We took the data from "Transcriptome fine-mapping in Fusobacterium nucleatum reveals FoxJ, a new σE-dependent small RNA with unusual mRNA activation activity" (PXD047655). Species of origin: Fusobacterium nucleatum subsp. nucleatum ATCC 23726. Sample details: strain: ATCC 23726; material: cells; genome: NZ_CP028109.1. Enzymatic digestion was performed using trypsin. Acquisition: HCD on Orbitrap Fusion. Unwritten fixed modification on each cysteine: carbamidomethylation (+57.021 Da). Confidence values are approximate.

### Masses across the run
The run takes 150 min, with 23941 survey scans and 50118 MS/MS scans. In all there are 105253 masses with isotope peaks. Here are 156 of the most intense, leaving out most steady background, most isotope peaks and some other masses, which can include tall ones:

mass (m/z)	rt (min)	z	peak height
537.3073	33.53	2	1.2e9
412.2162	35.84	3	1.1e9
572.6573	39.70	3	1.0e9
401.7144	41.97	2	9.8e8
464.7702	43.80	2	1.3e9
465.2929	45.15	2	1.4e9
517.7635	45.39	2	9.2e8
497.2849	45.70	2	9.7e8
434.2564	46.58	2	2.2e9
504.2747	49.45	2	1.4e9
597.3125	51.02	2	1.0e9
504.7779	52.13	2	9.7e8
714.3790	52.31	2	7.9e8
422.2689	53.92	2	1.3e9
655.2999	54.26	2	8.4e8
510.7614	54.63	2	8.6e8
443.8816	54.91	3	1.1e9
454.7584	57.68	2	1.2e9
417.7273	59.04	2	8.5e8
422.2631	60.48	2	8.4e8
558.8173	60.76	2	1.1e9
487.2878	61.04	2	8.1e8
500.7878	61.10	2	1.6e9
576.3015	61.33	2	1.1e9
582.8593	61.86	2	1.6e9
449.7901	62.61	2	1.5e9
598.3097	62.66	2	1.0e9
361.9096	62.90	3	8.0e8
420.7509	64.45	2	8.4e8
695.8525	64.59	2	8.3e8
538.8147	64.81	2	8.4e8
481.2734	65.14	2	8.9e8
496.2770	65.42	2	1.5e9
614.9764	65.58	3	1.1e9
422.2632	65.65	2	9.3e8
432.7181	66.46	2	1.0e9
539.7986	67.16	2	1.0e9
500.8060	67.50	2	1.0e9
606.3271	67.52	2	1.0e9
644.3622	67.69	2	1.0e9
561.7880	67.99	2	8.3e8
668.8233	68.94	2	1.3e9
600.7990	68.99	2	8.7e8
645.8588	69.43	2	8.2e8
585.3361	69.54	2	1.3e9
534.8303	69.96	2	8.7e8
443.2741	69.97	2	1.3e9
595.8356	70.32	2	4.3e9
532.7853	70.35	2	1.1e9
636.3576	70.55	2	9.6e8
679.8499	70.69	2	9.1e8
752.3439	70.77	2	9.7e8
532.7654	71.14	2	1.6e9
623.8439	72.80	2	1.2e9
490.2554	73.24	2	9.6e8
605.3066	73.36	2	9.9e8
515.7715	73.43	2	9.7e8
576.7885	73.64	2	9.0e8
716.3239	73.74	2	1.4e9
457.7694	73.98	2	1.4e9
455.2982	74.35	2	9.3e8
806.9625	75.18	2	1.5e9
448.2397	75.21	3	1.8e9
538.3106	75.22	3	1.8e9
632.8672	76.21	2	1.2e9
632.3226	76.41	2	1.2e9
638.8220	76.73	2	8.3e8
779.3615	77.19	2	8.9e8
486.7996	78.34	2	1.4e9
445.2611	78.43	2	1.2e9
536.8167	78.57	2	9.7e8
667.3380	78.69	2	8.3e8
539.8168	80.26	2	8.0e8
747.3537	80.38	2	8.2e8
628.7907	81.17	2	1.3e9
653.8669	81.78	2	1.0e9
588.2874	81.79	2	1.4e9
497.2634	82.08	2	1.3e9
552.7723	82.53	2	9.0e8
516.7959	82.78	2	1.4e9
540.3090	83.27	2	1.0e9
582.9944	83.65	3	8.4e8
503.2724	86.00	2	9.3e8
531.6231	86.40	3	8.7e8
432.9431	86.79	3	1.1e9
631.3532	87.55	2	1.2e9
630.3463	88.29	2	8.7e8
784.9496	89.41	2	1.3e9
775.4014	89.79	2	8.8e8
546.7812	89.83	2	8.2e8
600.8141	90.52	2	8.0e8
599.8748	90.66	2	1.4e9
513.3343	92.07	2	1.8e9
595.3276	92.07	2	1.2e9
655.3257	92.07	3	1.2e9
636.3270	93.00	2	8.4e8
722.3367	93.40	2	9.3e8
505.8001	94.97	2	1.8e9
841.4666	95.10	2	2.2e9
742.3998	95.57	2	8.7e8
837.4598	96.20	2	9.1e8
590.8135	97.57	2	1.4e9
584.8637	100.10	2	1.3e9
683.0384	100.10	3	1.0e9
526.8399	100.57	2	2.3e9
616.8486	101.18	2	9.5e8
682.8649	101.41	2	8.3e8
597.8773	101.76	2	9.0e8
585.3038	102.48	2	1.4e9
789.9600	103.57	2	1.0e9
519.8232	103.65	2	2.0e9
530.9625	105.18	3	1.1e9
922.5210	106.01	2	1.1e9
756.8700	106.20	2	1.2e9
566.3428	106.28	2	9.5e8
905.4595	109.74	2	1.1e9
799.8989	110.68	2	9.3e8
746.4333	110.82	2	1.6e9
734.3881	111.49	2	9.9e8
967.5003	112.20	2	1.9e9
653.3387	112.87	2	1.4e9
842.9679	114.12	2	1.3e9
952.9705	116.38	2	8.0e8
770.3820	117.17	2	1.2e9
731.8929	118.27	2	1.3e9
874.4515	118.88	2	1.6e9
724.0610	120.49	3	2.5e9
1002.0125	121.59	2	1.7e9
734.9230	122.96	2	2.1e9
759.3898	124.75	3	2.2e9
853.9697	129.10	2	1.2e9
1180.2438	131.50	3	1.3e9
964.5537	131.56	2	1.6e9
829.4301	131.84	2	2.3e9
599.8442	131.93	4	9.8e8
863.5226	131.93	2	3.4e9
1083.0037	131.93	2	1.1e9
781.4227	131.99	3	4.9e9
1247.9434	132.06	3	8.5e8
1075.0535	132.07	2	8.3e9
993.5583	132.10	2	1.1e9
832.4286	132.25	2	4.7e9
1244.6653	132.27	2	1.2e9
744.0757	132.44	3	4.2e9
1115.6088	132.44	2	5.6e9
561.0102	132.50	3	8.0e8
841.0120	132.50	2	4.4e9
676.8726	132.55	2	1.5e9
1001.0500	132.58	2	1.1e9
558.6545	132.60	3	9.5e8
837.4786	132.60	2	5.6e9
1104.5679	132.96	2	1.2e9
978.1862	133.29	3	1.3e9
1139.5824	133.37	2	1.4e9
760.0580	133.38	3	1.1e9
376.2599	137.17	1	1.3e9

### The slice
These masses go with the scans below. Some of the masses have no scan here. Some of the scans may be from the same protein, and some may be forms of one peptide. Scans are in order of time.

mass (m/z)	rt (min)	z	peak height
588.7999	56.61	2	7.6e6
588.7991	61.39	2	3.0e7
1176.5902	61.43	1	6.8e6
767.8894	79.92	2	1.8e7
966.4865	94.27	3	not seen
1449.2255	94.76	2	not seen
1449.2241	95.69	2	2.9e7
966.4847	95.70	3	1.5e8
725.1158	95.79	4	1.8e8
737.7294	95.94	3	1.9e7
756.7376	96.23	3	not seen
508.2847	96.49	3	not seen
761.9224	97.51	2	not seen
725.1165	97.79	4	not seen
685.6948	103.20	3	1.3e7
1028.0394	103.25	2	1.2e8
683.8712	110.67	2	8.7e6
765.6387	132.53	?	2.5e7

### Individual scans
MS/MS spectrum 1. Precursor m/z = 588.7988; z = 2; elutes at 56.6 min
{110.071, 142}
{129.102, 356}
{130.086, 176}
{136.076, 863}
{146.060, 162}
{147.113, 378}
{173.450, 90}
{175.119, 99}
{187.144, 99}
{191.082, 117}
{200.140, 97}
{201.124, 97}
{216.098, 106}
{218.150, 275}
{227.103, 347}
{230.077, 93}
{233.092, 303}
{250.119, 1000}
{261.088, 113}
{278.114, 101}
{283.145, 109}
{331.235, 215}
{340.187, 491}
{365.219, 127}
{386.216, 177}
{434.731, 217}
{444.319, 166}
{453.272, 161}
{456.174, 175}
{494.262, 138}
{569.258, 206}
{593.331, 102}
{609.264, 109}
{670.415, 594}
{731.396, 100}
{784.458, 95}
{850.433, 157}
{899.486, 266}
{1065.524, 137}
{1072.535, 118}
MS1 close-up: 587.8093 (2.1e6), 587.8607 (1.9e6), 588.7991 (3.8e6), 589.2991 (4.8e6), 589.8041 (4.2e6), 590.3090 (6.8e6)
Candidate: NYN[+0.9840]NPEIIAK (probable)
Protein: Pyridoxal 5'-phosphate synthase subunit PdxS (pdxS, Q8RDP7)
Peak annotations:
129.102 y1-H2O
130.086 y1-NH3
136.076 Y immonium
147.113 y1
200.140 y2-H2O
201.124 y2-NH3
218.150 y2
227.103 int(PE)
230.077 int(N[+0.9840]N)
250.119 a2
261.088 b2-NH3
278.114 b2
331.235 y3
340.187 int(PEI)
444.319 y4
453.272 int(PEII)
456.174 int(N[+0.9840]NPE)
670.415 y6
784.458 y7
899.486 y8

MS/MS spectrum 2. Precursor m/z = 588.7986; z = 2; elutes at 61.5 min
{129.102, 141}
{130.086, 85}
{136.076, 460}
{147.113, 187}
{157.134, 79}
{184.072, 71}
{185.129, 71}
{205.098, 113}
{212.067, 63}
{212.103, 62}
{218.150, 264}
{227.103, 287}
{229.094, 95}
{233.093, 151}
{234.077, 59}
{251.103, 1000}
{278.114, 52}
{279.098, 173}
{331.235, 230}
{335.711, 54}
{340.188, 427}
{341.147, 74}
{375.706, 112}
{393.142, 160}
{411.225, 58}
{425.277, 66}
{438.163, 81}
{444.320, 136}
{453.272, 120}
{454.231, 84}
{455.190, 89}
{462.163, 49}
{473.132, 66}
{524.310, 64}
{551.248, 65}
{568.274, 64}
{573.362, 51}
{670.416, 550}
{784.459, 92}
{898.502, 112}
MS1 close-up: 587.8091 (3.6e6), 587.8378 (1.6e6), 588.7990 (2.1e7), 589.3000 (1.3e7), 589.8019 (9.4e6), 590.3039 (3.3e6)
The same precursor as scan 1, but 5 min later. A modification may sit on another residue here, which would move the fragments between the two sites. The peaks in common include that scan's y1, y2, y3, y4, y6 and y7.
Candidate: N[+0.9840]YNNPEIIAK (confident)
Protein: Pyridoxal 5'-phosphate synthase subunit PdxS (pdxS, Q8RDP7)
Peak annotations:
129.102 y1-H2O
130.086 y1-NH3
136.076 Y immonium
147.113 y1
157.134 int(IA-CO)
185.129 int(IA)
212.103 int(NP)
218.150 y2
227.103 int(PE)
229.094 int(NN)
251.103 a2
278.114 int(YN)
279.098 b2
331.235 y3
335.711 y6^2
340.188 int(PEI)
341.147 int(NPE)
393.142 b3
444.320 y4
453.272 int(PEII)
454.231 int(NPEI)
455.190 int(NNPE)
524.310 int(PEIIA)
573.362 y5
670.416 y6
784.459 y7
898.502 y8

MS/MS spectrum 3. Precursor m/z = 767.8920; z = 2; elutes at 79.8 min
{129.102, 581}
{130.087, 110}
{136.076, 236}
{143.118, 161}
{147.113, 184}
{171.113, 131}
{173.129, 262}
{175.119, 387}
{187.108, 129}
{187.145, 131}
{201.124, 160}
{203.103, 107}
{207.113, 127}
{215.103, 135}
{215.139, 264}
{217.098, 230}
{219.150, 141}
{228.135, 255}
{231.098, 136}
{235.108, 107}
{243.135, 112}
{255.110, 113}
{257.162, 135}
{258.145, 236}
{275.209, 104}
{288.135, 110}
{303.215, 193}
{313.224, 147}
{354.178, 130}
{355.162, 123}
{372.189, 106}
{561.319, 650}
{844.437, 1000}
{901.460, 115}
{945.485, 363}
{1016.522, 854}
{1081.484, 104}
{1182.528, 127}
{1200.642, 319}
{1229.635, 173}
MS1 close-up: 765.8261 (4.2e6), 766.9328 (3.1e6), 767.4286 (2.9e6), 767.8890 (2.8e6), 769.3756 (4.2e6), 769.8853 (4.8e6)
Candidate: FSAGGVATPADAALMR (probable)
Protein: Pyridoxal 5'-phosphate synthase subunit PdxS (pdxS, Q8RDP7)
Peak annotations:
143.118 int(VA-CO)
171.113 int(VA)
175.119 y1
207.113 a2
217.098 b2-H2O
228.135 int(GVA)
235.108 b2
288.135 b3-H2O
355.162 int(PADA)
561.319 y5
844.437 y8
945.485 y9
1016.522 y10

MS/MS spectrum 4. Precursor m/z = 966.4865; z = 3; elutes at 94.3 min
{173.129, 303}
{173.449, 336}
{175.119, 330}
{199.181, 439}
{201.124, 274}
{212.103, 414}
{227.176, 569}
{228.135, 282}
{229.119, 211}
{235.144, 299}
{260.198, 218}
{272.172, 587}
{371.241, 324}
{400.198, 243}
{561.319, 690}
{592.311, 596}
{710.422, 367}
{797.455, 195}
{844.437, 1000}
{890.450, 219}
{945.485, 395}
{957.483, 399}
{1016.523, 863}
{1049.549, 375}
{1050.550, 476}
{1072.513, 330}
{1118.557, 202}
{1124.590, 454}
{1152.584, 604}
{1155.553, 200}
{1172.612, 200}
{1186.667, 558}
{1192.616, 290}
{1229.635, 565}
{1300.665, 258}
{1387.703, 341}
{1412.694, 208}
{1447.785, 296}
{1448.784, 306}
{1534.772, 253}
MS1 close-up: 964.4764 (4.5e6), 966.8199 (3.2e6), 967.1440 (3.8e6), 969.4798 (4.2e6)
Candidate: YVHDN[+0.9840]GRLPVPNFSAGGVATPADAALMR (unlikely); YVHDNGR[+0.9840]LPVPNFSAGGVATPADAALMR (unlikely)
Protein: Pyridoxal 5'-phosphate synthase subunit PdxS (pdxS, Q8RDP7), if the peptide is right
Peak annotations for the first candidate:
175.119 y1
228.135 int(GVA)
235.144 a2
400.198 b3
561.319 y5
844.437 y8
945.485 y9
1016.523 y10
1124.590 a10
1152.584 b10
1172.612 y12
1229.635 y13
1300.665 y14
1387.703 y15
1534.772 y16

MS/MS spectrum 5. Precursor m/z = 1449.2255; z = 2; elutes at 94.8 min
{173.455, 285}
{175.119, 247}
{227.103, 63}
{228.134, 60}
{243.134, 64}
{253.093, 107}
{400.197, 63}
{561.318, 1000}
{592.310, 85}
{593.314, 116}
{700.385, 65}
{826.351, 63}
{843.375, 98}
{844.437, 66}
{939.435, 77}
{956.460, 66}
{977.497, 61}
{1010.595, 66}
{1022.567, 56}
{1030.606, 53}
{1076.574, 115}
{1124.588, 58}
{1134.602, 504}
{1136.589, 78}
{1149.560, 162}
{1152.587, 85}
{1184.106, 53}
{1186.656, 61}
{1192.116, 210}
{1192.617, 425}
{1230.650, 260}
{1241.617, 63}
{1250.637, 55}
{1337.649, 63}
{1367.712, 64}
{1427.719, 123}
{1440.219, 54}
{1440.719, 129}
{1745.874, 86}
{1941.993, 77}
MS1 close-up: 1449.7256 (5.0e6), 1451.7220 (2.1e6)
Candidate: YVHDN[+0.9840]GRLPVPNFSAGGVATPADAALMR (possible)
Protein: Pyridoxal 5'-phosphate synthase subunit PdxS (pdxS, Q8RDP7), if the peptide is right
Peak annotations:
175.119 y1
228.134 int(GVA)
253.093 int(HD)
400.197 b3
561.318 y5
826.351 b7-NH3
843.375 b7
844.437 y8
939.435 b8-NH3
956.460 b8
1124.588 a10
1134.602 y23^2
1152.587 b10
1192.116 y24^2
1192.617 y24^2+i
1440.219 precursor-H2O^2
1440.719 precursor-NH3^2
1745.874 y18
1941.993 y20

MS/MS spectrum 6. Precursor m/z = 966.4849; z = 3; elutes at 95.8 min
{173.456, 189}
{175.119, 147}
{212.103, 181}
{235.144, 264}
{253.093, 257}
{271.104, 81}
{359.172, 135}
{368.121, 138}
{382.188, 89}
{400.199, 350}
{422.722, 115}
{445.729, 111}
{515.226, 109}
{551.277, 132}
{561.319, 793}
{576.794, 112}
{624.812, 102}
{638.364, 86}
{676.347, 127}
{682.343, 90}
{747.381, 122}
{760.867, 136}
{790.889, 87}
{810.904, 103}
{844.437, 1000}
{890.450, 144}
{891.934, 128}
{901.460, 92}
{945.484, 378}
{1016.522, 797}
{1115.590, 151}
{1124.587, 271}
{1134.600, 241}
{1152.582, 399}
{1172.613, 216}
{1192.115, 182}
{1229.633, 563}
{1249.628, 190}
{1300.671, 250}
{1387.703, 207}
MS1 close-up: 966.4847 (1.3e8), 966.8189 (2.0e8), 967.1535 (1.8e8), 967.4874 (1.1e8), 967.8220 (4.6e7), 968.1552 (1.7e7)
Against scan 3, the neutral mass is about 1362.66 Da heavier. The peaks in common include that scan's y1, y5, y8, y9 and y10.
Candidate: YVHDN[+0.9840]GRLPVPNFSAGGVATPADAALMR (confident)
Protein: Pyridoxal 5'-phosphate synthase subunit PdxS (pdxS, Q8RDP7)
Peak annotations:
175.119 y1
212.103 int(PN)
235.144 a2
253.093 int(HD)
359.172 int(PNF)
368.121 int(HDN[+0.9840])
382.188 b3-H2O
400.199 b3
422.722 y8^2
515.226 b4
561.319 y5
576.794 b10^2
676.347 y6
682.343 b12^2
747.381 y7
844.437 y8
891.934 b17^2
945.484 y9
1016.522 y10
1115.590 y11
1124.587 a10
1134.600 y23^2
1152.582 b10
1172.613 y12
1192.115 y24^2
1229.633 y13
1249.628 b11
1300.671 y14
1387.703 y15

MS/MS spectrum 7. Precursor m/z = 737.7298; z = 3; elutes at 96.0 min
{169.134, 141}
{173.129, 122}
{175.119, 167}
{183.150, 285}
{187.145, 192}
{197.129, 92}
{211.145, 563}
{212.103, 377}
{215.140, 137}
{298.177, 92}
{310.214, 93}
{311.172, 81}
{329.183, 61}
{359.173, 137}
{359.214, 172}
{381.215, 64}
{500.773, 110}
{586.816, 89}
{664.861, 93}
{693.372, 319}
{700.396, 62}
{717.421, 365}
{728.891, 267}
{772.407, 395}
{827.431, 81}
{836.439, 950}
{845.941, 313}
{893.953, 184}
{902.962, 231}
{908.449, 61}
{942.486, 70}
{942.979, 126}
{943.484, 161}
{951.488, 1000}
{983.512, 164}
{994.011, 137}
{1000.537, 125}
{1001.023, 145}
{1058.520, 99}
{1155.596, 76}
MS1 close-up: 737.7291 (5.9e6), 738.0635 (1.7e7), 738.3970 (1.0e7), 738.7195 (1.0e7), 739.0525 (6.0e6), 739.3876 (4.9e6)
Candidate: LPVPNFSAGGVATPADAALMRR (confident)
Protein: Pyridoxal 5'-phosphate synthase subunit PdxS (pdxS, Q8RDP7)
Peak annotations:
169.134 int(PV-CO)
175.119 y1
183.150 a2
197.129 int(PV)
211.145 b2
212.103 int(PN)
310.214 b3
311.172 int(VPN)
329.183 int(GVAT)
359.173 int(PNF)
359.214 y6^2
500.773 y9^2
586.816 y11^2
664.861 y13^2
693.372 y14^2
700.396 y6-NH3
717.421 y6
728.891 y15^2
772.407 y16^2
845.941 y17^2
893.953 y18-H2O^2
902.962 y18^2
942.486 y19-H2O^2
942.979 y19-NH3^2
943.484 y19-NH3^2+i
951.488 y19^2
983.512 y9-NH3
1000.537 y9
1001.023 y20^2
1155.596 y11-NH3

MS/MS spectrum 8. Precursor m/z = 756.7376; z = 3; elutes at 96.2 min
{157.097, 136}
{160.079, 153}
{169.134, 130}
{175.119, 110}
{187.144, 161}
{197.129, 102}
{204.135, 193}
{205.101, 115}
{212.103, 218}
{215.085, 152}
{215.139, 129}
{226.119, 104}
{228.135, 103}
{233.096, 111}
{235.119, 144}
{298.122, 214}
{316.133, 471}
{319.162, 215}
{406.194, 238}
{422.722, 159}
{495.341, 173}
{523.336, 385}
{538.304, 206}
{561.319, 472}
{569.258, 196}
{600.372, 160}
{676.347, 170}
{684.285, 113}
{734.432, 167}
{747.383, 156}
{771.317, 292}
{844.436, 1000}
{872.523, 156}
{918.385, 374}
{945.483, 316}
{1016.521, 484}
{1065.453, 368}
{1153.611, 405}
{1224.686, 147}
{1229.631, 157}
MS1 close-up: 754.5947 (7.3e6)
Relative to scan 3, this peptide measures about 733.42 Da heavier. Recurring here: scan 3's y1, y5, y8, y9 and y10.
Candidate: GRLPVPNFSAGGVATPADAALMR (confident)
Protein: Pyridoxal 5'-phosphate synthase subunit PdxS (pdxS, Q8RDP7)
Peak annotations:
157.097 int(GV)
169.134 int(PV-CO)
175.119 y1
197.129 int(PV)
212.103 int(PN)
228.135 int(GVA)
422.722 y8^2
495.341 a5
523.336 b5
561.319 y5
676.347 y6
734.432 b7
747.383 y7
844.436 y8
945.483 y9
1016.521 y10
1153.611 b12
1229.631 y13

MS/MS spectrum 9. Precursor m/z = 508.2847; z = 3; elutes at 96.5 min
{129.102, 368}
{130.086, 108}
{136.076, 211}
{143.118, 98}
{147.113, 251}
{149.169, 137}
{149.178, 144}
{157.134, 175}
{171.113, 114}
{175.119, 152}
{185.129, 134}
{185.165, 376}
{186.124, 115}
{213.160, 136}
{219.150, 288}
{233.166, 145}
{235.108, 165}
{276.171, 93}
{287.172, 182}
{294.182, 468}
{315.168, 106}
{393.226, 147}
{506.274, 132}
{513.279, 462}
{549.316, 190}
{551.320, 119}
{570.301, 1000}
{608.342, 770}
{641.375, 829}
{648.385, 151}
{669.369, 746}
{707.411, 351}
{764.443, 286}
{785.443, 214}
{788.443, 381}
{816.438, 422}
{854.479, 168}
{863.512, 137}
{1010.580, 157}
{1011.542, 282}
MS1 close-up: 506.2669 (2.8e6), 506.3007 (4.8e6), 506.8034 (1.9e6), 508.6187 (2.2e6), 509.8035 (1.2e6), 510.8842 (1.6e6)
Candidate: RLGADGVFVGSGIFK (confident)
Protein: Pyridoxal 5'-phosphate synthase subunit PdxS (pdxS, Q8RDP7)
Peak annotations:
129.102 y1-H2O
130.086 y1-NH3
143.118 int(LG-CO)
147.113 y1
171.113 int(LG)
276.171 y2-H2O
294.182 y2
315.168 int(GSGI)
513.279 b5
551.320 y5
570.301 b6
608.342 y6
641.375 a7
669.369 b7
707.411 y7
788.443 a8
816.438 b8
854.479 y8

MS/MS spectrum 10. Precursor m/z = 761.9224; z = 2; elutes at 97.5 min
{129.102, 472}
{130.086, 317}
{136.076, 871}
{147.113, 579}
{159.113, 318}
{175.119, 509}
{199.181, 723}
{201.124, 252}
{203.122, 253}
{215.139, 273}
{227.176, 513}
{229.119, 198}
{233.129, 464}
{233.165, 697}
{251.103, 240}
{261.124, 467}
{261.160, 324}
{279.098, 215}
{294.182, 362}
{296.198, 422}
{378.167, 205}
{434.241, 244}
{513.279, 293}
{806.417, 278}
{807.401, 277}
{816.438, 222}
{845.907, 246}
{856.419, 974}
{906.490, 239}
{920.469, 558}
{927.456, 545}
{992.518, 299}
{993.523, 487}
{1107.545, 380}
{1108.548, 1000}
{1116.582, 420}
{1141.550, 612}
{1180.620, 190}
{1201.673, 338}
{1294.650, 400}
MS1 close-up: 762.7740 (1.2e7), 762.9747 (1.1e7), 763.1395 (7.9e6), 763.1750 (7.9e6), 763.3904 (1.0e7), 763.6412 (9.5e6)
Same neutral mass as scan 9, at another charge. Shared peaks include scan 9's b5, b8, y1 and y2.
Candidate: RLGADGVFVGSGIFK (probable)
Protein: Pyridoxal 5'-phosphate synthase subunit PdxS (pdxS, Q8RDP7)
Peak annotations:
129.102 y1-H2O
130.086 y1-NH3
147.113 y1
294.182 y2
513.279 b5
816.438 b8
1116.582 b12

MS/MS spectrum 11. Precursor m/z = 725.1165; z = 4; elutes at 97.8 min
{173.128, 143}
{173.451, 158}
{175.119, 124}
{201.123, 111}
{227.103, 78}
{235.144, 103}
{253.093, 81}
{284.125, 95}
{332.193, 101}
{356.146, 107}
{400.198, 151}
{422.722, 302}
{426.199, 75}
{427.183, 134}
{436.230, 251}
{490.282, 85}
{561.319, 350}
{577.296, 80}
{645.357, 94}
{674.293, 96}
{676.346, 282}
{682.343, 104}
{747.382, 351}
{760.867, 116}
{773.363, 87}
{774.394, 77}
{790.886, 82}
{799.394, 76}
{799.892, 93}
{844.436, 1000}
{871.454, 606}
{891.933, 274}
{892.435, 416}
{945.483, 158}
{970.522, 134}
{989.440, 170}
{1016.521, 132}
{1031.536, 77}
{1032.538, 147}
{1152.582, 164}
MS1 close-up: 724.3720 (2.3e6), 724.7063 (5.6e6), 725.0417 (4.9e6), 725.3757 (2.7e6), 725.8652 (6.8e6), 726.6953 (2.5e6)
The same neutral mass as scan 6, in a different charge state, but 2 min later. The peaks in common include scan 6's y1, y5, y6, y7, y8, y8^2, y9 and y10.
Candidate: YVHDN[+0.9840]GRLPVPNFSAGGVATPADAALMR (likely)
Protein: Pyridoxal 5'-phosphate synthase subunit PdxS (pdxS, Q8RDP7), if the peptide is right
Peak annotations:
175.119 y1
235.144 a2
253.093 int(HD)
284.125 int(PAD)
400.198 b3
422.722 y8^2
426.199 int(PADAA)
490.282 y4
561.319 y5
676.346 y6
682.343 b12^2
747.382 y7
790.886 b14-NH3^2
799.394 b14^2
799.892 b14^2+i
844.436 y8
891.933 b17^2
892.435 b17^2+i
945.483 y9
1016.521 y10
1152.582 b10

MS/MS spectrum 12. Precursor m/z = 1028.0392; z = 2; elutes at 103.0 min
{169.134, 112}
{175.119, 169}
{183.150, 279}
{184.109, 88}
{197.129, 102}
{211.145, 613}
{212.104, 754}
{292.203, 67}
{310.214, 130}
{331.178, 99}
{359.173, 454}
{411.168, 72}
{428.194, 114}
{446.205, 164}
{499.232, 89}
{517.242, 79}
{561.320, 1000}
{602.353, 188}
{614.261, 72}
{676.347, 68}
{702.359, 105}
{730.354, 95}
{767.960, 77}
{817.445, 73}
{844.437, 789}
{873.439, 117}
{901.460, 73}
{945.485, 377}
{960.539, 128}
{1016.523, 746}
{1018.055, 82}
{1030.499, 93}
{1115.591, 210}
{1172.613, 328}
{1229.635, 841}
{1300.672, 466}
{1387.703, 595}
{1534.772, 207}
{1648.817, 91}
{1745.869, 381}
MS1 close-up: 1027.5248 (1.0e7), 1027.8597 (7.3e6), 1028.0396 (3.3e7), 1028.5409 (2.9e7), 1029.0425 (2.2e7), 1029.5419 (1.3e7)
Relative to scan 7, this peptide measures about 156.10 Da lighter. The peaks in common include scan 7's b2, b3 and y1. Moved by the same mass, divided by the ion's charge: that scan's y6 to 561.320 (y5 here), y9 to 844.437 (y8 here), y19^2 to 873.439 (y18^2 here).
Candidate: LPVPNFSAGGVATPADAALMR (confident)
Protein: Pyridoxal 5'-phosphate synthase subunit PdxS (pdxS, Q8RDP7)
Peak annotations:
169.134 int(PV-CO)
175.119 y1
183.150 a2
184.109 int(PN-CO)
197.129 int(PV)
211.145 b2
212.104 int(PN)
292.203 b3-H2O
310.214 b3
359.173 int(PNF)
446.205 int(PNFS)
517.242 int(PNFSA)
561.320 y5
676.347 y6
730.354 y7-NH3
844.437 y8
873.439 y18^2
945.485 y9
1016.523 y10
1115.591 y11
1172.613 y12
1229.635 y13
1300.672 y14
1387.703 y15
1534.772 y16
1648.817 y17
1745.869 y18

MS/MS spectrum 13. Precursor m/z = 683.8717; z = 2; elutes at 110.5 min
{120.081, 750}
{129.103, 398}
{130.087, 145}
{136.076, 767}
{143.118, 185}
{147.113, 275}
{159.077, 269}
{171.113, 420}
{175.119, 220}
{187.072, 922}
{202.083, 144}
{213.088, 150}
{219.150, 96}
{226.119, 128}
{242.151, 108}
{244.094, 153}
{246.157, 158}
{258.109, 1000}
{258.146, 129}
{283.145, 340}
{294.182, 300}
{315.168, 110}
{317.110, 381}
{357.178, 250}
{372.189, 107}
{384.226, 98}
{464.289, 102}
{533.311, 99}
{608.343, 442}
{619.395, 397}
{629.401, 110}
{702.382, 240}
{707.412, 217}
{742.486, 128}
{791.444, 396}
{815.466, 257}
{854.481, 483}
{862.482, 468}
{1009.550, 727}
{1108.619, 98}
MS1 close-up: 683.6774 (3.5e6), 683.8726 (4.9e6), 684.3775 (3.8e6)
Compared with scan 10, this peptide measures about 156.10 Da lighter. Recurring here: scan 10's y1 and y2. Moved by the same mass: scan 10's b5 to 357.178 (b4 here).
Candidate: LGADGVFVGSGIFK (confident)
Protein: Pyridoxal 5'-phosphate synthase subunit PdxS (pdxS, Q8RDP7)
Peak annotations:
120.081 F immonium
129.103 y1-H2O
130.087 y1-NH3
143.118 a2
147.113 y1
171.113 b2
202.083 int(GSG)
242.151 b3
244.094 int(GAD)
258.146 int(SGI)
294.182 y2
315.168 int(GSGI)
357.178 b4
464.289 y4
533.311 y5-H2O
608.343 y6
707.412 y7
854.481 y8
Apparently also in the isolation window: DAAVFAGDFLIAR (2+, m/z 683.36): y1 175.119, b2 187.072, y2 246.157, b3 258.109, y5 619.395, y7 791.444, y8 862.482, y9 1009.550, y10 1108.619

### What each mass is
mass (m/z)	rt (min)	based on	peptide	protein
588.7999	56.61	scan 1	NYN[+0.9840]NPEIIAK	pdxS
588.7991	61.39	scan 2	N[+0.9840]YNNPEIIAK	pdxS
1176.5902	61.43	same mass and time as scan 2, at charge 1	N[+0.9840]YNNPEIIAK	pdxS
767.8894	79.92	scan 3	FSAGGVATPADAALMR	pdxS
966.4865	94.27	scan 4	YVHDN[+0.9840]GRLPVPNFSAGGVATPADAALMR (only a guess)	pdxS, if the peptide is right
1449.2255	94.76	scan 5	YVHDN[+0.9840]GRLPVPNFSAGGVATPADAALMR (only a guess)	pdxS, if the peptide is right
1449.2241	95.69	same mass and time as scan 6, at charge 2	YVHDN[+0.9840]GRLPVPNFSAGGVATPADAALMR	pdxS
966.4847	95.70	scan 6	YVHDN[+0.9840]GRLPVPNFSAGGVATPADAALMR	pdxS
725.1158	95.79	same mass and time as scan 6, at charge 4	YVHDN[+0.9840]GRLPVPNFSAGGVATPADAALMR	pdxS
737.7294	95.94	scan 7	LPVPNFSAGGVATPADAALMRR	pdxS
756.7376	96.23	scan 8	GRLPVPNFSAGGVATPADAALMR	pdxS
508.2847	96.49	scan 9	RLGADGVFVGSGIFK	pdxS
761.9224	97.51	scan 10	RLGADGVFVGSGIFK	pdxS
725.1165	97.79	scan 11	YVHDN[+0.9840]GRLPVPNFSAGGVATPADAALMR (uncertain)	pdxS, if the peptide is right
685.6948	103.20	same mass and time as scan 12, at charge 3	LPVPNFSAGGVATPADAALMR	pdxS
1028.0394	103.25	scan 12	LPVPNFSAGGVATPADAALMR	pdxS
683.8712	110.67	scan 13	LGADGVFVGSGIFK	pdxS
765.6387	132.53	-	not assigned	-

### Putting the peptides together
- Scans 1, 2, 3, 6, 7, 8, 9, 10, 12 and 13: 8 peptides of Pyridoxal 5'-phosphate synthase subunit PdxS (pdxS, Q8RDP7). These scans cover residues 186-228 and 245-254 of its 280 residues. Scans 4, 5 and 11 may belong here too.